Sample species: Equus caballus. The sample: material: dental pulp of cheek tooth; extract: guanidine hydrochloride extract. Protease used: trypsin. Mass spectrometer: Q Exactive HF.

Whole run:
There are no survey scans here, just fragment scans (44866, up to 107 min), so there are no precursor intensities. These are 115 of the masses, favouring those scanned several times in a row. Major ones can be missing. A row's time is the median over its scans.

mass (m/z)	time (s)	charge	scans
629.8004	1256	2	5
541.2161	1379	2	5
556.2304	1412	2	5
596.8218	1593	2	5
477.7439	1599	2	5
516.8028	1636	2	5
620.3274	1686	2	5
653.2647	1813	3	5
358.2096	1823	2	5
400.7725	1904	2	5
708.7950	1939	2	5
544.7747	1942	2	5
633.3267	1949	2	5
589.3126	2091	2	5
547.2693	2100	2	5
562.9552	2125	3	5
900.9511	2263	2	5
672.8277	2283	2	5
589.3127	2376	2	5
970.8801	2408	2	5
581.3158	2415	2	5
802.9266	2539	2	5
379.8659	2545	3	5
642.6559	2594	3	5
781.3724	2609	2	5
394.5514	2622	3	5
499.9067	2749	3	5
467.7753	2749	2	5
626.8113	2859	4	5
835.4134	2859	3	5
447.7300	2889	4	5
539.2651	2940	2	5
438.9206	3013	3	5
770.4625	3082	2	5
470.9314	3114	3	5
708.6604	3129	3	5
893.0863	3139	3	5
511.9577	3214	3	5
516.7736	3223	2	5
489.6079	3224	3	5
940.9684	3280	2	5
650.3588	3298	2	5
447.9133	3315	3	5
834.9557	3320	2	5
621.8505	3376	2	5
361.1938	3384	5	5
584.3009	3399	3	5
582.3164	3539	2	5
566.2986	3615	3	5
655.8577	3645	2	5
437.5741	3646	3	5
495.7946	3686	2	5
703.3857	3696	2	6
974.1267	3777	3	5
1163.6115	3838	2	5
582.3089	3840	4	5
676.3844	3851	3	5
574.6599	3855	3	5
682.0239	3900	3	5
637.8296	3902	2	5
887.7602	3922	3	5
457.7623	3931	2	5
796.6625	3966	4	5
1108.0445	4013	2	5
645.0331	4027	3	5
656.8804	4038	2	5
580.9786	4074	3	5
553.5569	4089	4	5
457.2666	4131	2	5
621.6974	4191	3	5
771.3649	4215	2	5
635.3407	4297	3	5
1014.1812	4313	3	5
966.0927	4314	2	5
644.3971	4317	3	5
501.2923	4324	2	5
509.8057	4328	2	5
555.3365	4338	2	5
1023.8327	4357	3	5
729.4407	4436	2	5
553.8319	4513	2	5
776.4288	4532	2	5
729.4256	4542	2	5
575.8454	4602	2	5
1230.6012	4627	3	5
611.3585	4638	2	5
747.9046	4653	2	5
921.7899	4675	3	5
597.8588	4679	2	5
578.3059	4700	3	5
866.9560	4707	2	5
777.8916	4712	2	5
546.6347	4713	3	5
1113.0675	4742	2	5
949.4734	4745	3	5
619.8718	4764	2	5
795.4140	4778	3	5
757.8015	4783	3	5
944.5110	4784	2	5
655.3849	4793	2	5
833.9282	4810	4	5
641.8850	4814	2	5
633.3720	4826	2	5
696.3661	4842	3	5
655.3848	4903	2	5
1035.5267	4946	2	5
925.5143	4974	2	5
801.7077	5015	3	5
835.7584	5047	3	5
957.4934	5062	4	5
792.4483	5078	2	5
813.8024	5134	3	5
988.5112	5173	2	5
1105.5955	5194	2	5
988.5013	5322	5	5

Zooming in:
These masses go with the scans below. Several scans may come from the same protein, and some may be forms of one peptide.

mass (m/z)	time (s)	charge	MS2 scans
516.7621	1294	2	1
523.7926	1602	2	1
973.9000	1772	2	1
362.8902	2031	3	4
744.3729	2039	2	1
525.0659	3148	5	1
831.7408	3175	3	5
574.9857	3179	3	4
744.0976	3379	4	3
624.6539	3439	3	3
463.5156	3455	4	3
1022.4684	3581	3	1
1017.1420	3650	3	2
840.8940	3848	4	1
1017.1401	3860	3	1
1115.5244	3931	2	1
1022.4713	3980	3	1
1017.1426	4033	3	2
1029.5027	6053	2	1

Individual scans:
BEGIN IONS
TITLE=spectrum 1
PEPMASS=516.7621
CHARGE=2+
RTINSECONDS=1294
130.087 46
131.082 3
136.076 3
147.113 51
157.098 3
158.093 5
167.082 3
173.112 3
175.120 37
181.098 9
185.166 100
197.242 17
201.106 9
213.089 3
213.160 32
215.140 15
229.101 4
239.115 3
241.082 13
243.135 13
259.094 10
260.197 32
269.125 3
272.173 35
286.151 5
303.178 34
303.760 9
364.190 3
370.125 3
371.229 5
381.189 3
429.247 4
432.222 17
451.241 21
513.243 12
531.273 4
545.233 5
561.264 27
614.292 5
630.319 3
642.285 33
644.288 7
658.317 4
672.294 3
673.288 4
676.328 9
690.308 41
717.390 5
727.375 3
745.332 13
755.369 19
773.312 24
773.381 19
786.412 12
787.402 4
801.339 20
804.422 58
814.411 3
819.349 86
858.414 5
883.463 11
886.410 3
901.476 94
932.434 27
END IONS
Rank 1: MPSGRDELK [99%]
Source protein: Collagen alpha-1(VI) chain (COL6A1, A0A3Q2KM06)
Ions assigned: {"901.476": "y8", "804.422": "y7", "147.113": "y1", "130.087": "y1-NH3", "642.285": "int PSGRDE", "260.197": "y2", "451.241": "y8++", "786.412": "y7-H2O", "513.243": "int PSGRD", "883.463": "y8-H2O", "201.106": "a2", "644.288": "b6", "858.414": "a8", "717.390": "y6", "371.229": "y3-H2O", "787.402": "y7-NH3", "229.101": "b2", "886.410": "b8"}
Probable co-eluting peptide: VLEEEEQR (2+, m/z 516.26): y1 175.120, b2 213.160, y2 303.178, y3 432.222, y4 561.264, y5 690.308, y6 819.349, y7 932.434

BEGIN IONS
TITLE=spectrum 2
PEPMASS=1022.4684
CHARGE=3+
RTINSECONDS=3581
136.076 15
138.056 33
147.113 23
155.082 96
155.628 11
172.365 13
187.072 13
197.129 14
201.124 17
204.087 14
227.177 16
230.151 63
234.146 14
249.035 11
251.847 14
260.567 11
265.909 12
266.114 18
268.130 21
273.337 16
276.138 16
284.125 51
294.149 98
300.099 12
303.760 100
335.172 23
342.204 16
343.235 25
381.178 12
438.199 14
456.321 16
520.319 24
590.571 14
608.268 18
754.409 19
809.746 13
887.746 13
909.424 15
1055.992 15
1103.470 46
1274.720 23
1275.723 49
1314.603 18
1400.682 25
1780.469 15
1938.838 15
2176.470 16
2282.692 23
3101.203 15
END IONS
Rank 1: GPEGPP[+15.9949]GPP[+15.9949]GP[+15.9949]P[+15.9949]GRPEMDEC[+57.0215]EILDIIM[+15.9949]K [15%] or GPEGPP[+15.9949]GP[+15.9949]P[+15.9949]GPP[+15.9949]GRPEMDEC[+57.0215]EILDIIM[+15.9949]K [15%] or another sequence or form [70%]
Same sequence; the site is what is uncertain.
Source protein: Collagen alpha-1(VI) chain (COL6A1, A0A3Q2KM06), if the peptide is right
Ions assigned, assuming the first: {"294.149": "y2", "155.082": "b2", "230.151": "y2-CH4SO", "284.125": "b3", "343.235": "y3-CH4SO", "520.319": "y4", "147.113": "y1", "268.130": "int GPP[+15.9949]", "608.268": "b7", "1314.603": "b14", "266.114": "b3-H2O", "342.204": "int ILD", "456.321": "y4-CH4SO", "276.138": "y2-H2O", "438.199": "b5", "381.178": "int PEGP"}

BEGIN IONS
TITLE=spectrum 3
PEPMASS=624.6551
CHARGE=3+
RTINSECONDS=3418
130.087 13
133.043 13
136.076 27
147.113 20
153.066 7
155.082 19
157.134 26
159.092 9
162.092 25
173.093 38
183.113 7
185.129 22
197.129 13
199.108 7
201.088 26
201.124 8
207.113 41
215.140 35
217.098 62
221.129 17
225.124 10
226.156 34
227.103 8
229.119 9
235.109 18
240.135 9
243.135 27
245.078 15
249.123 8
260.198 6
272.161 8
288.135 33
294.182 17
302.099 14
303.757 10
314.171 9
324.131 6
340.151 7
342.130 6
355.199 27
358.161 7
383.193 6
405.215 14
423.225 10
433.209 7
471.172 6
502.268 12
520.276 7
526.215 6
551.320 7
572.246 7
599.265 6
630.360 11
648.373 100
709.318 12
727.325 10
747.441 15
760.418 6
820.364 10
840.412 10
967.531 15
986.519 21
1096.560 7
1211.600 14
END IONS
Rank 1: FSALELDEGYVPKEFK [99%]
Source protein: Albumin (ALB, P35747)
Ions assigned: {"648.373": "y5", "217.098": "b2-H2O", "207.113": "a2", "215.140": "int LE-CO", "226.156": "int PK", "288.135": "b3-H2O", "243.135": "int LE", "136.076": "imm. Y", "355.199": "int PKE", "157.134": "int AL-CO", "185.129": "int AL", "147.113": "y1", "235.109": "b2", "294.182": "y2", "245.078": "int DE", "967.531": "y8", "747.441": "y6", "302.099": "int DEG", "405.215": "y3-H2O", "1211.600": "y10", "197.129": "int VP", "130.087": "y1-NH3", "502.268": "int PKEF", "630.360": "y5-H2O", "225.124": "int LE-H2O", "423.225": "y3", "314.171": "int ALE", "229.119": "int LD", "201.124": "int LD-CO", "272.161": "int SAL", "340.151": "int ELD-H2O", "358.161": "int ELD", "1096.560": "y9", "551.320": "y4"}

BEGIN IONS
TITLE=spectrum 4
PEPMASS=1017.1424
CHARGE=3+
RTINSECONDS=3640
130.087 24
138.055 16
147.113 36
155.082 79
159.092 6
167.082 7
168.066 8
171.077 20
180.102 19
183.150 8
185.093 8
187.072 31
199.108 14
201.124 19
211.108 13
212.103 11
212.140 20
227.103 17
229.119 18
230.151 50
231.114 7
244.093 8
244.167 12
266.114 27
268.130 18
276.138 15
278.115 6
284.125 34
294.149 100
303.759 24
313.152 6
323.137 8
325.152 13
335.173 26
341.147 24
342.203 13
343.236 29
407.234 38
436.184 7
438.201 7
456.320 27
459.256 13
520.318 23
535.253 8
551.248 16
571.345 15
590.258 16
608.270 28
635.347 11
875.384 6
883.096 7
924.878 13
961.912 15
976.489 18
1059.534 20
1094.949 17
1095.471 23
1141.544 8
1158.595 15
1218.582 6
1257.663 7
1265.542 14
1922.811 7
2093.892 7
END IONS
Rank 1: GPEGPP[+15.9949]GPP[+15.9949]GPPGRP[+15.9949]EMDEC[+57.0215]EILDIIM[+15.9949]K [30%] or GPEGPP[+15.9949]GP[+15.9949]P[+15.9949]GPPGRPEMDEC[+57.0215]EILDIIM[+15.9949]K [5%] or another sequence or form [65%]
Same sequence; the site is what is uncertain.
Source protein: Collagen alpha-1(VI) chain (COL6A1, A0A3Q2KM06), if the peptide is right
Ions assigned, assuming the first: {"294.149": "y2", "155.082": "b2", "230.151": "y2-CH4SO", "407.234": "y3", "147.113": "y1", "284.125": "b3", "187.072": "int EG", "343.236": "y3-CH4SO", "608.270": "b7", "266.114": "b3-H2O", "456.320": "y4-CH4SO", "341.147": "b4", "130.087": "y1-NH3", "520.318": "y4", "171.077": "int P[+15.9949]G", "201.124": "int LD-CO", "229.119": "int LD", "268.130": "int GPP[+15.9949]", "227.103": "int PE", "1094.949": "b21++", "551.248": "b6", "590.258": "b7-H2O", "276.138": "y2-H2O", "571.345": "y5-CH4SO", "1265.542": "b24++", "199.108": "int PE-CO", "211.108": "int PP[+15.9949]", "325.152": "int GPP[+15.9949]G", "342.203": "int ILD", "635.347": "y5", "323.137": "b4-H2O", "535.253": "int PP[+15.9949]GPP[+15.9949]G", "438.201": "b5", "875.384": "b10", "313.152": "a4"}

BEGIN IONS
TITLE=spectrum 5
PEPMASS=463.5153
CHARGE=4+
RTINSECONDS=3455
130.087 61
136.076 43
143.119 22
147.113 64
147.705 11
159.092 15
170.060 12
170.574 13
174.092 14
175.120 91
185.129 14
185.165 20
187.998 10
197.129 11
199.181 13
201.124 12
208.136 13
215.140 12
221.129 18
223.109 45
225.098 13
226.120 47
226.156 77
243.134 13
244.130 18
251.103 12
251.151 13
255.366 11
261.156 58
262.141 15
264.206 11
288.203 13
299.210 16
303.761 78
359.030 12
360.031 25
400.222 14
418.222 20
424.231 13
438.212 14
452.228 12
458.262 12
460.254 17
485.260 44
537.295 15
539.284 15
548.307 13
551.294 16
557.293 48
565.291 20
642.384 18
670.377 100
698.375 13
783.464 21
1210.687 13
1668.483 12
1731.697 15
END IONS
Rank 1: KGLEELLVGGSHLKENK [90%]
Source protein: Collagen alpha-1(VI) chain (COL6A1, A0A3Q2KM06)
Ions assigned: {"670.377": "b6", "147.113": "y1", "130.087": "y1-NH3", "261.156": "y2", "557.293": "b5", "485.260": "y9++", "783.464": "b7", "244.130": "y2-NH3", "642.384": "a6", "299.210": "b3", "539.284": "b5-H2O"}

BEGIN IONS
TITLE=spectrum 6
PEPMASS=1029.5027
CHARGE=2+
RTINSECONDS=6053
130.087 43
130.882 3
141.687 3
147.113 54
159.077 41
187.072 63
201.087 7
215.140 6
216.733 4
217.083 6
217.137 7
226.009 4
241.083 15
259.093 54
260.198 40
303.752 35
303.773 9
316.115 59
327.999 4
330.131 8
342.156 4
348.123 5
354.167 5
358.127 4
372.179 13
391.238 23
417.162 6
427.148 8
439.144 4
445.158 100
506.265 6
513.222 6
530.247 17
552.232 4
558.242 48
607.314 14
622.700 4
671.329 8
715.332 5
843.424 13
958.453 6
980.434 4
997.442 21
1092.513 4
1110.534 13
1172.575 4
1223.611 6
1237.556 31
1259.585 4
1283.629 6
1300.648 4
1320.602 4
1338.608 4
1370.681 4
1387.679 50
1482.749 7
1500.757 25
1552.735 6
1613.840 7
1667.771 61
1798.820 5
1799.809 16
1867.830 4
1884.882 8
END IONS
Rank 1: DAEEIISQTIDTITDMIK, carrying a sodium ion in place of a proton (+21.982 Da) at an undetermined site [90%]
Source protein: Collagen alpha-1(VI) chain (COL6A1, A0A3Q2KM06)
Ions assigned: {"445.158": "b4", "187.072": "b2", "1667.771": "b15", "316.115": "b3", "259.093": "int EE", "147.113": "y1", "1387.679": "y12", "558.242": "b5", "130.087": "y1-NH3", "159.077": "a2", "260.198": "y2", "1237.556": "b11", "1500.757": "y13", "391.238": "y3", "530.247": "a5", "241.083": "int EE-H2O", "607.314": "y5", "372.179": "int EEI", "671.329": "b6", "427.148": "b4-H2O", "330.131": "int AEE", "1613.840": "y14", "201.087": "int AE", "1482.749": "y13-H2O", "1552.735": "b14", "217.083": "int TD", "1283.629": "y11-NH3", "958.453": "y8", "506.265": "y4", "417.162": "a4", "215.140": "int TI", "1798.820": "b16", "354.167": "int EEI-H2O", "348.123": "int TDM", "1338.608": "b12", "1320.602": "b12-H2O", "1300.648": "y11"}

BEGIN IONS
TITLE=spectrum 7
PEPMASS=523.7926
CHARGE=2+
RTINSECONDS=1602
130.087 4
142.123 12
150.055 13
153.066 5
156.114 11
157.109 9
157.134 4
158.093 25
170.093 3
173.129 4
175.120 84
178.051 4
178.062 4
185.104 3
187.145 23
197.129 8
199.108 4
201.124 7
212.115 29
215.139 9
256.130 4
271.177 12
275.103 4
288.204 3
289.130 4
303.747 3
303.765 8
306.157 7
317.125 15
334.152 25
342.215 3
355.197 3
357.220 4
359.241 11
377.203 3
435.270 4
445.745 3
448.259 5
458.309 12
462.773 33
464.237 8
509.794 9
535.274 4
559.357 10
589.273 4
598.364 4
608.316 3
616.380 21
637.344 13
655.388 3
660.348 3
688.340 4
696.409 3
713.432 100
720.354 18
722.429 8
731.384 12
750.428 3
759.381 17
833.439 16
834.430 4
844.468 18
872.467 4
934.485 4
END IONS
Rank 1: VMAEGTAVLR [30%] or another sequence or form [70%]
Source protein: MOB kinase activator 3A (F6U0N2), if the peptide is right
Ions assigned: {"175.120": "y1", "158.093": "y1-NH3", "616.380": "y6", "844.468": "a9", "759.381": "b8", "731.384": "a8", "458.309": "y4", "271.177": "y2-NH3", "559.357": "y5", "157.109": "y1-H2O", "872.467": "b9", "589.273": "b6", "598.364": "y6-H2O", "288.204": "y2"}
Probable co-eluting peptide: ITIGQASTEK (2+, m/z 524.29): b2 215.139, y3 377.203, y4 464.237, y5 535.274, y7 720.354, y8 833.439, y9 934.485

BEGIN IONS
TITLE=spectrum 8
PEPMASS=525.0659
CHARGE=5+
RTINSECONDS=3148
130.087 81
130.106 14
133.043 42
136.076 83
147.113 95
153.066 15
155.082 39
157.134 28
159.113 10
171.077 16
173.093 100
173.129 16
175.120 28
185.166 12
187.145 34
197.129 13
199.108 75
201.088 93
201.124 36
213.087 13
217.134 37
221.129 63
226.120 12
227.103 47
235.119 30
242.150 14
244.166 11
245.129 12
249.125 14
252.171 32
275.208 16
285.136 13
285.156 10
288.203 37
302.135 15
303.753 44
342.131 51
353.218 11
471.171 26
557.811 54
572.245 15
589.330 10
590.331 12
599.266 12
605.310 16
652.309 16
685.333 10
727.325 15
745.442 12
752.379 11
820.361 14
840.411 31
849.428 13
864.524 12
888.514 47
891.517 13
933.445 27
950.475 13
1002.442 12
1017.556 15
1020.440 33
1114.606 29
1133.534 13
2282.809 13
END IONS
Rank 1: AETFTFHADIC[+57.0215]TLPEDEKQIKK [90%]
Source protein: Albumin (ALB, P35747)
Ions assigned: {"173.093": "a2", "147.113": "y1", "201.088": "b2", "130.087": "y1-NH3", "557.811": "y9++", "342.131": "int PED", "888.514": "y7", "133.043": "imm. C(cam)", "1020.440": "b9", "1114.606": "y9", "471.171": "int PEDE", "275.208": "y2", "302.135": "b3", "727.325": "int PEDEKQ", "1017.556": "y8", "1133.534": "b10", "1002.442": "b9-H2O", "599.266": "int PEDEK"}

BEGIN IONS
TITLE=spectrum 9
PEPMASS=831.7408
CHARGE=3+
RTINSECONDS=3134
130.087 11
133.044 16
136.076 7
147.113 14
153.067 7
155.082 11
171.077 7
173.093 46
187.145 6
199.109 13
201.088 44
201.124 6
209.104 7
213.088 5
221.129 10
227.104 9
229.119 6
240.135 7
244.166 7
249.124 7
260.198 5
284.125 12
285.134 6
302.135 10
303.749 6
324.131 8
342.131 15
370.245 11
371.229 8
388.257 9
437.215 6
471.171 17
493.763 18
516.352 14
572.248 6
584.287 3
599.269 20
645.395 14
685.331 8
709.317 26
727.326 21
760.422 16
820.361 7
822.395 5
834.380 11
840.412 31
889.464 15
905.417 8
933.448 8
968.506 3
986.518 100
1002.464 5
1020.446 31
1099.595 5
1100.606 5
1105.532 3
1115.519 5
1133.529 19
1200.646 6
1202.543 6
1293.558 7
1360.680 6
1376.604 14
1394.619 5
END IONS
Compared with scan 8, the neutral mass is about 128.09 Da lighter. Recurring here: scan 8's b2, b3, b9, b10 and y1. Shifted by that mass, divided by the ion's charge: scan 8's y7 to 760.422 (y6 here), y8 to 889.464 (y7 here), y9 to 986.518 (y8 here), y9++ to 493.763 (y8++ here).
Rank 1: AETFTFHADIC[+57.0215]TLPEDEKQIK [99%]
Source protein: Albumin (ALB, P35747)
Ions assigned: {"986.518": "y8", "173.093": "a2", "201.088": "b2", "1020.446": "b9", "727.326": "int PEDEKQ", "599.269": "int PEDEK", "1133.529": "b10", "493.763": "y8++", "471.171": "int PEDE", "133.044": "imm. C(cam)", "760.422": "y6", "889.464": "y7", "342.131": "int PED", "1376.604": "b12-H2O", "516.352": "y4", "645.395": "y5", "147.113": "y1", "199.109": "int PE-CO", "284.125": "b3-H2O", "370.245": "y3-H2O", "130.087": "y1-NH3", "834.380": "b7", "302.135": "b3", "221.129": "int TF-CO", "388.257": "y3", "227.104": "int PE", "324.131": "int HAD", "371.229": "y3-NH3", "905.417": "b8", "249.124": "int TF", "209.104": "int HA", "1293.558": "b11", "1200.646": "y10", "437.215": "int HADI", "229.119": "int DI", "1360.680": "y11", "285.134": "int FH", "201.124": "int DI-CO", "260.198": "y2", "1100.606": "y9 13C", "1099.595": "y9", "1115.519": "b10-H2O", "1394.619": "b12", "968.506": "y8-H2O", "1105.532": "a10"}

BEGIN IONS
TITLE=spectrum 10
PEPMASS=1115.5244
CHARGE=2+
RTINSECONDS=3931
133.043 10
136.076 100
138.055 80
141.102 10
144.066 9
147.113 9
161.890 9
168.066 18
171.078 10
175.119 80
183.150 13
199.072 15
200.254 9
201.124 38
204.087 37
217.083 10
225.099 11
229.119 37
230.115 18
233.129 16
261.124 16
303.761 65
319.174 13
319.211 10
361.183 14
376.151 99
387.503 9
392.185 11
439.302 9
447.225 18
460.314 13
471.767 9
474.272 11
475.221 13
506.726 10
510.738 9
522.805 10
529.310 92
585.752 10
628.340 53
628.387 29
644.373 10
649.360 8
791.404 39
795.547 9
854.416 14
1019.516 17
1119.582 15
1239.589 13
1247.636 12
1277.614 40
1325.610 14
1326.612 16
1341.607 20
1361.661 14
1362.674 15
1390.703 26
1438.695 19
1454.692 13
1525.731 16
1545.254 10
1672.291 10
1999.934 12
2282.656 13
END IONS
Rank 1: not identified
Several fragments fit a peptide of similar m/z: DLYANNVLSGGTTMYPGIADR (2+, m/z 1114.54): y1 175.119, b2 229.119, y3 361.183, b3 392.185, y6 628.340, y7 791.404, y13 1325.610, y14 1438.695

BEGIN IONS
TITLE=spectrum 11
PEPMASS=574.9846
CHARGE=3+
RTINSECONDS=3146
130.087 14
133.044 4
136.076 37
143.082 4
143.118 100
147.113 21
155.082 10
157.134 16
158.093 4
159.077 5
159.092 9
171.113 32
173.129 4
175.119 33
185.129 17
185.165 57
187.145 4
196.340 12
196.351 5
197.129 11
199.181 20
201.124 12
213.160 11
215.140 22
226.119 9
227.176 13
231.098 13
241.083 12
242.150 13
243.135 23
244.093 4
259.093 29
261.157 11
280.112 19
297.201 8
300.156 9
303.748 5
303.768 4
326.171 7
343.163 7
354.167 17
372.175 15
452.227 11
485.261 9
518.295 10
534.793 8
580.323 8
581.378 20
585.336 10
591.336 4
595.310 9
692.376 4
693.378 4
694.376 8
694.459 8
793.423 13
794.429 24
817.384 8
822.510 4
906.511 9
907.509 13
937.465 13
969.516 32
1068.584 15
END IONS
Relative to scan 5, this peptide measures about 128.10 Da lighter. The peaks in common include scan 5's y1, y2 and y9++. Shifted by that mass: scan 5's b3 to 171.113 (b2 here).
Rank 1: GLEELLVGGSHLKENK [99%]
Source protein: Collagen alpha-1(VI) chain (COL6A1, A0A3Q2KM06)
Ions assigned: {"143.118": "a2", "171.113": "b2", "969.516": "y9", "147.113": "y1", "354.167": "int LEE-H2O", "1068.584": "y10", "372.175": "int LEE", "130.087": "y1-NH3", "261.157": "y2", "518.295": "y4", "300.156": "b3", "485.261": "y9++", "534.793": "y10++", "591.336": "y11++"}

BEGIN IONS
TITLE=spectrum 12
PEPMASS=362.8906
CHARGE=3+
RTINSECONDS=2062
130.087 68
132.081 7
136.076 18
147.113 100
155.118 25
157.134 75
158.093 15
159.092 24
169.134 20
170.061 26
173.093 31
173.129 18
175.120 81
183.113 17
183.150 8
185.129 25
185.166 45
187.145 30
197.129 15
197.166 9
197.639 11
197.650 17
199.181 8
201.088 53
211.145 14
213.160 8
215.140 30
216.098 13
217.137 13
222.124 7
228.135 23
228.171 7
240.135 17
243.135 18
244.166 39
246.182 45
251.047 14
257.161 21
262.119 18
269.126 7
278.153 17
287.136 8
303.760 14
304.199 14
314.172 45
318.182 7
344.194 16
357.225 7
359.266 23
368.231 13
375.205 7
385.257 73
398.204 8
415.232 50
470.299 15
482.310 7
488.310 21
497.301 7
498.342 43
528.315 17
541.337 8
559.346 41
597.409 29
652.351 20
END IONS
Rank 1: KQSALAELVK [99%]
Source protein: Albumin (ALB, P35747)
Ions assigned: {"147.113": "y1", "130.087": "y1-NH3", "415.232": "b4", "314.172": "int LAE", "246.182": "y2", "559.346": "y5", "359.266": "y3", "257.161": "b2", "488.310": "y4", "240.135": "b2-NH3", "528.315": "b5", "344.194": "b3", "470.299": "y4-H2O", "541.337": "y5-H2O", "287.136": "int QSA", "398.204": "b4-NH3", "228.171": "y2-H2O", "269.126": "int QSA-H2O"}

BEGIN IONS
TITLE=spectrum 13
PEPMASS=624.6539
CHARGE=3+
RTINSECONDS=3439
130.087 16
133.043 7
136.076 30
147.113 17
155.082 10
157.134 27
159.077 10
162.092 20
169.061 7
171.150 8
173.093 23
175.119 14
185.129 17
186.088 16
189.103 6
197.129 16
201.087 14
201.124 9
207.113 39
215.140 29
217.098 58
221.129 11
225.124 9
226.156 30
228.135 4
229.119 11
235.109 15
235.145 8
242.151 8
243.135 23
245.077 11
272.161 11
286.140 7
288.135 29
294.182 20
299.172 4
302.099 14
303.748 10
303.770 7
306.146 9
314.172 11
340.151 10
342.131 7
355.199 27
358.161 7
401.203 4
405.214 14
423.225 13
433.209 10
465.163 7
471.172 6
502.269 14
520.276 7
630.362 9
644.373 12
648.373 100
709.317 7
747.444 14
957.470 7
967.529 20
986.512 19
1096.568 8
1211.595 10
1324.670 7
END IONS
The same precursor as scan 3 and at about the same time. Shared peaks include scan 3's y1, y2, y3, y5, y6, y8, y9 and y10.
Rank 1: FSALELDEGYVPKEFK [99%]
Source protein: Albumin (ALB, P35747)
Ions assigned: {"648.373": "y5", "217.098": "b2-H2O", "207.113": "a2", "226.156": "int PK", "136.076": "imm. Y", "288.135": "b3-H2O", "215.140": "int LE-CO", "355.199": "int PKE", "157.134": "int AL-CO", "243.135": "int LE", "294.182": "y2", "967.529": "y8", "185.129": "int AL", "147.113": "y1", "130.087": "y1-NH3", "197.129": "int VP", "235.109": "b2", "302.099": "int DEG", "405.214": "y3-H2O", "502.269": "int PKEF", "747.444": "y6", "423.225": "y3", "229.119": "int LD", "272.161": "int SAL", "314.172": "int ALE", "245.077": "int DE", "1211.595": "y10", "340.151": "int ELD-H2O", "159.077": "int SA", "201.124": "int LD-CO", "225.124": "int LE-H2O", "630.362": "y5-H2O", "306.146": "b3", "1096.568": "y9", "358.161": "int ELD", "465.163": "int DEGY", "401.203": "int SALE"}

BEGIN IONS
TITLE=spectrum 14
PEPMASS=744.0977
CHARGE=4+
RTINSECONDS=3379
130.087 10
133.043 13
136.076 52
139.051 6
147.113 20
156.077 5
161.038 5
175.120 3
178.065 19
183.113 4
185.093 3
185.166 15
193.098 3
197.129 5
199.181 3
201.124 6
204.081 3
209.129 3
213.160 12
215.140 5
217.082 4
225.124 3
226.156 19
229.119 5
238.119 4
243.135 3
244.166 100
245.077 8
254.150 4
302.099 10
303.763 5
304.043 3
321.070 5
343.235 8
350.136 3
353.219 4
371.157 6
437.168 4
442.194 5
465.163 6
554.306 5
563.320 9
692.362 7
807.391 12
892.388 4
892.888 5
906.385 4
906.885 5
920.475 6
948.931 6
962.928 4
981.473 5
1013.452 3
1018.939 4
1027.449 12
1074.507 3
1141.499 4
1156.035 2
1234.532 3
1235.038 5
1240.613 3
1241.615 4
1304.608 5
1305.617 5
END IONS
Rank 1: C[+57.0215]C[+57.0215]TDSLAERRPC[+57.0215]FSALELDEGYVPK [90%]
Source protein: Albumin (ALB, P35747)
Ions assigned: {"244.166": "y2", "136.076": "imm. Y", "147.113": "y1", "226.156": "y2-H2O", "133.043": "a1", "807.391": "y7", "1027.449": "b17++", "130.087": "y1-NH3", "302.099": "int DEG", "563.320": "y5", "343.235": "y3", "245.077": "int DE", "692.362": "y6", "920.475": "y8", "465.163": "int DEGY", "201.124": "int SL", "321.070": "b2", "906.885": "b15++ 13C", "1235.038": "b21++ 13C", "229.119": "int LD", "215.140": "int LE-CO", "197.129": "int VP", "962.928": "b16++", "183.113": "int SL-H2O", "1141.499": "b19++", "906.385": "b15++", "217.082": "int TD", "1018.939": "b17-NH3++", "350.136": "int EGY", "1234.532": "b21++", "243.135": "int LE", "225.124": "int LE-H2O"}

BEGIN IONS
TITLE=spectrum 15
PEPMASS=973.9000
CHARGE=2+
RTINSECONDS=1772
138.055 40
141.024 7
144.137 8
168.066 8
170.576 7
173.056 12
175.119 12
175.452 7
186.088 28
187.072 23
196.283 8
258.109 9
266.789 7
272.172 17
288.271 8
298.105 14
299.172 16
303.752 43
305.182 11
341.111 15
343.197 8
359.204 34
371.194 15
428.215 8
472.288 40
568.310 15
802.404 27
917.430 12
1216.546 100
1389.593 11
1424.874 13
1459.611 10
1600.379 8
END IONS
Rank 1: GDEGEAGDP[+15.9949]GEDNTDISPR [70%] or another sequence or form [30%]
Source protein: Collagen alpha-1(VI) chain (COL6A1, A0A3Q2KM06), if the peptide is right
Ions assigned: {"1216.546": "y11", "472.288": "y4", "359.204": "y3", "802.404": "y7", "187.072": "int EG", "272.172": "y2", "341.111": "b4-H2O", "175.119": "y1", "173.056": "b2", "917.430": "y8", "258.109": "int GEA"}

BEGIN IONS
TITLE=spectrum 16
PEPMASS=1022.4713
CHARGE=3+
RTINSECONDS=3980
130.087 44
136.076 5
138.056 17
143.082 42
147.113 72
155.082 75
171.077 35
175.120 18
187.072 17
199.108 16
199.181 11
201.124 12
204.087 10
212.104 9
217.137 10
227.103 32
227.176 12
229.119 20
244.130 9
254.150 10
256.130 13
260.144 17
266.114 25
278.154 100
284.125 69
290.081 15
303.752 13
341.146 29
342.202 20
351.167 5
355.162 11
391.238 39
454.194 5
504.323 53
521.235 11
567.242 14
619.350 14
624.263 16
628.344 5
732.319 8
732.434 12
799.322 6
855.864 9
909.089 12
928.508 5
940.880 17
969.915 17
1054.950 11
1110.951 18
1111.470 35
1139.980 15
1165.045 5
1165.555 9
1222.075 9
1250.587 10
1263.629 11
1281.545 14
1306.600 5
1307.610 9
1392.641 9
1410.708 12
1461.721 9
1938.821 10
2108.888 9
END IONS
Rank 1: GPEGP[+15.9949]P[+15.9949]GP[+15.9949]P[+15.9949]GPP[+15.9949]GRPEMDEC[+57.0215]EILDIIMK [50%] or GPEGP[+15.9949]P[+15.9949]GP[+15.9949]P[+15.9949]GPPGRPEM[+15.9949]DEC[+57.0215]EILDIIMK [10%] or GPEGP[+15.9949]P[+15.9949]GPP[+15.9949]GP[+15.9949]P[+15.9949]GRPEMDEC[+57.0215]EILDIIMK [5%] or another sequence or form [35%]
Same sequence; the site is what is uncertain.
Source protein: Collagen alpha-1(VI) chain (COL6A1, A0A3Q2KM06), if the peptide is right
Ions assigned, assuming the first: {"278.154": "y2", "155.082": "b2", "147.113": "y1", "284.125": "b3", "504.323": "y4", "130.087": "y1-NH3", "143.082": "int GP[+15.9949]-CO", "391.238": "y3", "171.077": "int GP[+15.9949]", "227.103": "int PE", "341.146": "b4", "266.114": "b3-H2O", "342.202": "int ILD", "229.119": "int LD", "1110.951": "b21++", "260.144": "y2-H2O", "187.072": "int EG", "199.108": "int PE-CO", "624.263": "b7", "290.081": "int EC[+57.0215]", "1281.545": "b24++", "619.350": "y5", "567.242": "b6", "256.130": "a3", "227.176": "int IL", "201.124": "int LD-CO", "732.434": "y6", "199.181": "int IL-CO", "1263.629": "y10", "1165.555": "y20++ 13C", "454.194": "b5", "1306.600": "y23++", "1165.045": "y20++"}

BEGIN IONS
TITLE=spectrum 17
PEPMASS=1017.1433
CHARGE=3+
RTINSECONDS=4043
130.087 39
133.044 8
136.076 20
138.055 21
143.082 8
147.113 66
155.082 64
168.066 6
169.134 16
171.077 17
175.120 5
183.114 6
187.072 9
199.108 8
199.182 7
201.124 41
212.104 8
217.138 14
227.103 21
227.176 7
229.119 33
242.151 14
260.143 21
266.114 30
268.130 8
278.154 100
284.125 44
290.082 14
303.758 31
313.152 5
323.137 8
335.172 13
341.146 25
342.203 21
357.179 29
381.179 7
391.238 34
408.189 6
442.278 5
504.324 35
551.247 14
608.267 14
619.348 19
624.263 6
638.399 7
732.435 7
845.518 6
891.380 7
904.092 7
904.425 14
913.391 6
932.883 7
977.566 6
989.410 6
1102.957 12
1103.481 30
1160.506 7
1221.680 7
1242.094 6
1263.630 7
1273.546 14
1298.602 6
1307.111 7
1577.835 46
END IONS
Rank 1: GPEGP[+15.9949]P[+15.9949]GPP[+15.9949]GP[+15.9949]PGRPEMDEC[+57.0215]EILDIIMK [25%] or GPEGP[+15.9949]P[+15.9949]GP[+15.9949]PGPP[+15.9949]GRPEMDEC[+57.0215]EILDIIMK [25%] or GPEGP[+15.9949]P[+15.9949]GPPGP[+15.9949]P[+15.9949]GRPEMDEC[+57.0215]EILDIIMK [10%] or GPEGP[+15.9949]P[+15.9949]GP[+15.9949]P[+15.9949]GPPGRPEMDEC[+57.0215]EILDIIMK [5%] or another sequence or form [35%]
Same sequence; the site is what is uncertain.
Source protein: Collagen alpha-1(VI) chain (COL6A1, A0A3Q2KM06), if the peptide is right
Ions assigned, assuming the first: {"278.154": "y2", "147.113": "y1", "155.082": "b2", "284.125": "b3", "201.124": "int LD-CO", "130.087": "y1-NH3", "504.324": "y4", "391.238": "y3", "229.119": "int LD", "266.114": "b3-H2O", "341.146": "b4", "227.103": "int PE", "260.143": "y2-H2O", "342.203": "int ILD", "619.348": "y5", "171.077": "int GP[+15.9949]", "1273.546": "b24++", "290.082": "int EC[+57.0215]", "551.247": "int P[+15.9949]P[+15.9949]GPP[+15.9949]G", "1102.957": "b21++", "187.072": "int EG", "323.137": "b4-H2O", "199.108": "int PE-CO", "133.044": "imm. C(cam)", "268.130": "int P[+15.9949]GP", "143.082": "int GP[+15.9949]-CO", "1263.630": "y10", "227.176": "int IL", "732.435": "y6", "891.380": "b10", "381.179": "int P[+15.9949]P[+15.9949]GP", "199.182": "int IL-CO", "624.263": "b7", "1298.602": "y23++", "1242.094": "y22++", "845.518": "y7", "313.152": "a4"}

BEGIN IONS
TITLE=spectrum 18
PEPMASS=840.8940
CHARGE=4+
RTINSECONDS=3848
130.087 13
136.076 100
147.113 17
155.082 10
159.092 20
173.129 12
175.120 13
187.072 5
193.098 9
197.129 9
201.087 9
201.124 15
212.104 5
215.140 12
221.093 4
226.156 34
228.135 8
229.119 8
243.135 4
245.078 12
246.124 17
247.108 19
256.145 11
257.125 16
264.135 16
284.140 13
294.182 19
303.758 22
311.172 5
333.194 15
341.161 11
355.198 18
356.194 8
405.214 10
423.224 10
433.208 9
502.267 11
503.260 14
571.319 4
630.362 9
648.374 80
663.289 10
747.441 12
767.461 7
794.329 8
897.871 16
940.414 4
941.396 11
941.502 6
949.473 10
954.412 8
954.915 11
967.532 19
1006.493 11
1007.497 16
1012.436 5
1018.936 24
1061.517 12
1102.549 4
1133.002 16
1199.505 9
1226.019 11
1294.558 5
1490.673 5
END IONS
Rank 1: C[+39.9949]C[+57.0215]TDSLAERRPC[+57.0215]FSALELDEGYVPKEFK [35%] or another sequence or form [65%]
Source protein: Albumin (ALB, P35747), if the peptide is right
Ions assigned: {"136.076": "imm. Y", "648.374": "y5", "226.156": "int PK", "1018.936": "b17++", "294.182": "y2", "967.532": "y8", "355.198": "int PKE", "147.113": "y1", "1007.497": "y17-H2O++", "1133.002": "b19++", "897.871": "b15++", "201.124": "int SL", "130.087": "y1-NH3", "747.441": "y6", "173.129": "int SL-CO", "245.078": "int DE", "215.140": "int LE-CO", "502.267": "int PKEF", "954.915": "b16++ 13C", "1226.019": "b21++", "405.214": "y3-H2O", "423.224": "y3", "197.129": "int VP", "630.362": "y5-H2O", "201.087": "int AE", "193.098": "int GY-CO", "229.119": "int LD", "954.412": "b16++", "187.072": "int EG", "243.135": "int LE", "221.093": "int GY"}

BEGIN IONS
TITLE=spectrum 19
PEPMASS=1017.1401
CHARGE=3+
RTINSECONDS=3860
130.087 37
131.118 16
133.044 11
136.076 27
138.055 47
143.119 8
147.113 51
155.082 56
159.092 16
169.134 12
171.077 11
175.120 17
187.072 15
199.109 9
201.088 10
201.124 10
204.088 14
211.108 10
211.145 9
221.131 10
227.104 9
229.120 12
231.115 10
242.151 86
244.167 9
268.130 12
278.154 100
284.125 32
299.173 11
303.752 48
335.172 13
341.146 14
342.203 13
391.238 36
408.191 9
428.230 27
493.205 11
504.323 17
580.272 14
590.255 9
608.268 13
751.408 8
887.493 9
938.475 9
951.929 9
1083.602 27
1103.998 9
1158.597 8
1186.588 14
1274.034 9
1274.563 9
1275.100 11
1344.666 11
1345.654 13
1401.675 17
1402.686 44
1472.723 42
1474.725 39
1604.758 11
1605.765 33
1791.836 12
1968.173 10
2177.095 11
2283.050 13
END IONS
Rank 1: GPEGPP[+15.9949]GPPGPP[+15.9949]GRP[+15.9949]EM[+15.9949]DEC[+57.0215]EILDIIMK [15%] or GPEGPP[+15.9949]GPPGP[+15.9949]P[+15.9949]GRPEM[+15.9949]DEC[+57.0215]EILDIIMK [15%] or GPEGPP[+15.9949]GPPGP[+15.9949]P[+15.9949]GRP[+15.9949]EMDEC[+57.0215]EILDIIMK [5%] or another sequence or form [65%]
Same sequence; the site is what is uncertain.
Source protein: Collagen alpha-1(VI) chain (COL6A1, A0A3Q2KM06), if the peptide is right
Ions assigned, assuming the first: {"278.154": "y2", "155.082": "b2", "147.113": "y1", "130.087": "y1-NH3", "391.238": "y3", "284.125": "b3", "504.323": "y4", "341.146": "b4", "580.272": "a7", "342.203": "int ILD", "608.268": "b7", "268.130": "int GPP[+15.9949]", "133.044": "imm. C(cam)", "590.255": "b7-H2O"}

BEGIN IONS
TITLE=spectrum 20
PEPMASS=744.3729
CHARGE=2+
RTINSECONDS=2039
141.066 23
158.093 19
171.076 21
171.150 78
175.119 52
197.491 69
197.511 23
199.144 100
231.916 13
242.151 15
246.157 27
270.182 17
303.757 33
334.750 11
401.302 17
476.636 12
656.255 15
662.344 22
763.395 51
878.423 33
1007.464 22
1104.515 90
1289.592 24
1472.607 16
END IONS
Rank 1: VVANPEDTSSLEAR [99%]
Source protein: Small ribosomal subunit protein uS15m (MRPS15, F7D6G0)
Ions assigned: {"199.144": "b2", "1104.515": "y10", "171.150": "a2", "175.119": "y1", "763.395": "y7", "878.423": "y8", "246.157": "y2", "1289.592": "y12", "662.344": "y6", "1007.464": "y9", "158.093": "y1-NH3", "270.182": "b3"}

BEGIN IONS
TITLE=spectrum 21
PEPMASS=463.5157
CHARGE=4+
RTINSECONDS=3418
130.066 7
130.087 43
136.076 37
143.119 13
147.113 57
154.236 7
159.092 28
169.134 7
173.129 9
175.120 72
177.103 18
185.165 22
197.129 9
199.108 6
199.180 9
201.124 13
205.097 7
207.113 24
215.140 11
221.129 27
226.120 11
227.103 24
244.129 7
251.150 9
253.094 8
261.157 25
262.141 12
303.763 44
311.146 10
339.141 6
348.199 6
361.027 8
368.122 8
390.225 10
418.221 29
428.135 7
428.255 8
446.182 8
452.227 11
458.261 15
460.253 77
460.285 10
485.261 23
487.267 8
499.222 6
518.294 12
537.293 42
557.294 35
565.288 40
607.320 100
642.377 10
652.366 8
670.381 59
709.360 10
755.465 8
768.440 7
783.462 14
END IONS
Same precursor as scan 5. Shared peaks include that scan's b5, b6, b7, y1, y2 and y9++.
Rank 1: KGLEELLVGGSHLKENK [99%]
Source protein: Collagen alpha-1(VI) chain (COL6A1, A0A3Q2KM06)
Ions assigned: {"670.381": "b6", "147.113": "y1", "130.087": "y1-NH3", "557.294": "b5", "261.157": "y2", "485.261": "y9++", "783.462": "b7", "518.294": "y4", "755.465": "a7", "652.366": "b6-H2O", "428.255": "b4", "244.129": "y2-NH3", "768.440": "y6", "339.141": "int GGSH"}

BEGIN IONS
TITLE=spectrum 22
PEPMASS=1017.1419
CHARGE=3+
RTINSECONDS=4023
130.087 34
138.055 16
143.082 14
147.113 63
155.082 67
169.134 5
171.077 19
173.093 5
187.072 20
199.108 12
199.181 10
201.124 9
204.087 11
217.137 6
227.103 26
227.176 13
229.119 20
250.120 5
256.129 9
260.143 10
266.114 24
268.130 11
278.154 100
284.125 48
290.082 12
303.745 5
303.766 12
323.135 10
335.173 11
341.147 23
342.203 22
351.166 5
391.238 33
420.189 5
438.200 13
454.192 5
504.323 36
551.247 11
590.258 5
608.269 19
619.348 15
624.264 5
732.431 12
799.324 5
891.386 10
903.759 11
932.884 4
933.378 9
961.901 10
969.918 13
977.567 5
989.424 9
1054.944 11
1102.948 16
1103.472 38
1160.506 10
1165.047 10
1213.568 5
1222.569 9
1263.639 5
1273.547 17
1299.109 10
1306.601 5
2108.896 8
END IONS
Rank 1: GPEGPP[+15.9949]GP[+15.9949]P[+15.9949]GP[+15.9949]PGRPEMDEC[+57.0215]EILDIIMK [55%] or GPEGP[+15.9949]P[+15.9949]GPP[+15.9949]GPP[+15.9949]GRPEMDEC[+57.0215]EILDIIMK [5%] or GPEGPP[+15.9949]GPP[+15.9949]GP[+15.9949]P[+15.9949]GRPEMDEC[+57.0215]EILDIIMK [5%] or another sequence or form [35%]
Same sequence; the site is what is uncertain.
Source protein: Collagen alpha-1(VI) chain (COL6A1, A0A3Q2KM06), if the peptide is right
Ions assigned, assuming the first: {"278.154": "y2", "155.082": "b2", "147.113": "y1", "284.125": "b3", "504.323": "y4", "130.087": "y1-NH3", "391.238": "y3", "227.103": "int PE", "266.114": "b3-H2O", "341.147": "b4", "342.203": "int ILD", "229.119": "int LD", "187.072": "int EG", "608.269": "b7", "171.077": "int P[+15.9949]G", "1273.547": "b24++", "1102.948": "b21++", "619.348": "y5", "143.082": "int P[+15.9949]G-CO", "438.200": "b5", "227.176": "int IL", "199.108": "int PE-CO", "732.431": "y6", "290.082": "int EC[+57.0215]", "268.130": "int GPP[+15.9949]", "551.247": "b6", "891.386": "b10", "260.143": "y2-H2O", "199.181": "int IL-CO", "323.135": "b4-H2O", "1165.047": "y20++", "256.129": "a3", "201.124": "int LD-CO", "590.258": "b7-H2O", "1306.601": "y23++", "454.192": "int P[+15.9949]GP[+15.9949]P[+15.9949]G", "420.189": "b5-H2O", "1263.639": "y10"}

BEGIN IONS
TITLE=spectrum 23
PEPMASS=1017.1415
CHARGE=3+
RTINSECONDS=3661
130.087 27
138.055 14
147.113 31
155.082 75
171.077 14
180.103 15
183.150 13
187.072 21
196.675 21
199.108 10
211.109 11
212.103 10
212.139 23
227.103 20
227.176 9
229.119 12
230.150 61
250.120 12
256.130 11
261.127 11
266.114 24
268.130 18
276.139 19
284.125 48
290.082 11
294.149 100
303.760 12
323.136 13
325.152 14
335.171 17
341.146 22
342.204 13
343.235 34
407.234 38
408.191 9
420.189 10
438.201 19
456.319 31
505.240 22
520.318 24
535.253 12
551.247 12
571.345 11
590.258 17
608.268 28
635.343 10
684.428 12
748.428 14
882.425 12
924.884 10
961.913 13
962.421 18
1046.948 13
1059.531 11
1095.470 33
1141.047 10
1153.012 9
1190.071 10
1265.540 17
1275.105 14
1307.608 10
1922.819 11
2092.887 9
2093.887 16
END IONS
Rank 1: GPEGPP[+15.9949]GPP[+15.9949]GPPGRP[+15.9949]EMDEC[+57.0215]EILDIIM[+15.9949]K [20%] or GPEGPP[+15.9949]GP[+15.9949]P[+15.9949]GPPGRPEMDEC[+57.0215]EILDIIM[+15.9949]K [20%] or another sequence or form [60%]
Same sequence; the site is what is uncertain.
Source protein: Collagen alpha-1(VI) chain (COL6A1, A0A3Q2KM06), if the peptide is right
Ions assigned, assuming the first: {"294.149": "y2", "155.082": "b2", "230.150": "y2-CH4SO", "284.125": "b3", "407.234": "y3", "343.235": "y3-CH4SO", "456.319": "y4-CH4SO", "147.113": "y1", "608.268": "b7", "130.087": "y1-NH3", "266.114": "b3-H2O", "520.318": "y4", "341.146": "b4", "187.072": "int EG", "227.103": "int PE", "438.201": "b5", "276.139": "y2-H2O", "268.130": "int GPP[+15.9949]", "1265.540": "b24++", "590.258": "b7-H2O", "325.152": "int GPP[+15.9949]G", "171.077": "int P[+15.9949]G", "748.428": "y6", "323.136": "b4-H2O", "342.204": "int ILD", "535.253": "int PP[+15.9949]GPP[+15.9949]G", "229.119": "int LD", "684.428": "y6-CH4SO", "551.247": "b6", "571.345": "y5-CH4SO", "211.109": "int PP[+15.9949]", "290.082": "int EC[+57.0215]", "261.127": "int IM[+15.9949]", "256.130": "a3", "420.189": "b5-H2O", "635.343": "y5", "199.108": "int PE-CO", "227.176": "int IL"}

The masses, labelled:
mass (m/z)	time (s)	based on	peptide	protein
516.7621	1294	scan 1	MPSGRDELK	COL6A1
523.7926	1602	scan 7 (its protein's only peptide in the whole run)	VMAEGTAVLR (only a guess)	MOB kinase activator 3A (F6U0N2), if the peptide is right (rests on one peptide)
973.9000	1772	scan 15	GDEGEAGDP[+15.9949]GEDNTDISPR (uncertain)	COL6A1, if the peptide is right
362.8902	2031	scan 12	KQSALAELVK	ALB
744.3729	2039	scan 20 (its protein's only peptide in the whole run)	VVANPEDTSSLEAR	MRPS15 (rests on one peptide)
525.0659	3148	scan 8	AETFTFHADIC[+57.0215]TLPEDEKQIKK	ALB
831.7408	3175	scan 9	AETFTFHADIC[+57.0215]TLPEDEKQIK	ALB
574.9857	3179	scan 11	GLEELLVGGSHLKENK	COL6A1
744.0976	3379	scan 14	C[+57.0215]C[+57.0215]TDSLAERRPC[+57.0215]FSALELDEGYVPK	ALB
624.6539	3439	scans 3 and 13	FSALELDEGYVPKEFK	ALB
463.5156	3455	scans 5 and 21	KGLEELLVGGSHLKENK	COL6A1
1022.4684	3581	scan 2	GPEGPP[+15.9949]GPP[+15.9949]GP[+15.9949]P[+15.9949]GRPEMDEC[+57.0215]EILDIIM[+15.9949]K (only a guess)	COL6A1, if the peptide is right
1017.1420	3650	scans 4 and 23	GPEGPP[+15.9949]GPP[+15.9949]GPPGRP[+15.9949]EMDEC[+57.0215]EILDIIM[+15.9949]K (only a guess)	COL6A1, if the peptide is right
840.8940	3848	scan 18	C[+39.9949]C[+57.0215]TDSLAERRPC[+57.0215]FSALELDEGYVPKEFK (only a guess)	ALB, if the peptide is right
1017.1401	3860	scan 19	GPEGPP[+15.9949]GPPGPP[+15.9949]GRP[+15.9949]EM[+15.9949]DEC[+57.0215]EILDIIMK (only a guess)	COL6A1, if the peptide is right
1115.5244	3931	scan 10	unassigned	-
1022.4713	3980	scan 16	GPEGP[+15.9949]P[+15.9949]GP[+15.9949]P[+15.9949]GPP[+15.9949]GRPEMDEC[+57.0215]EILDIIMK (only a guess)	COL6A1, if the peptide is right
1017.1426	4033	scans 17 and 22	GPEGPP[+15.9949]GP[+15.9949]P[+15.9949]GP[+15.9949]PGRPEMDEC[+57.0215]EILDIIMK (uncertain)	COL6A1, if the peptide is right
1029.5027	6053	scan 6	DAEEIISQTIDTITDMIK with a sodium ion in place of a proton (+21.982 Da); the site is not settled	COL6A1

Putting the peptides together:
- Scans 1, 5, 6, 11 and 21: 4 peptides of Collagen alpha-1(VI) chain (COL6A1, A0A3Q2KM06). These scans cover residues 106-114, 135-151 and 223-240 of its 1027 residues. Scans 2, 4, 15, 16, 17, 19, 22 and 23 may belong here too.
- Scans 3, 8, 9, 12, 13 and 14: 5 peptides of Albumin (ALB, P35747). These scans cover residues 499-557 of its 607 residues. Scan 18 may belong here too.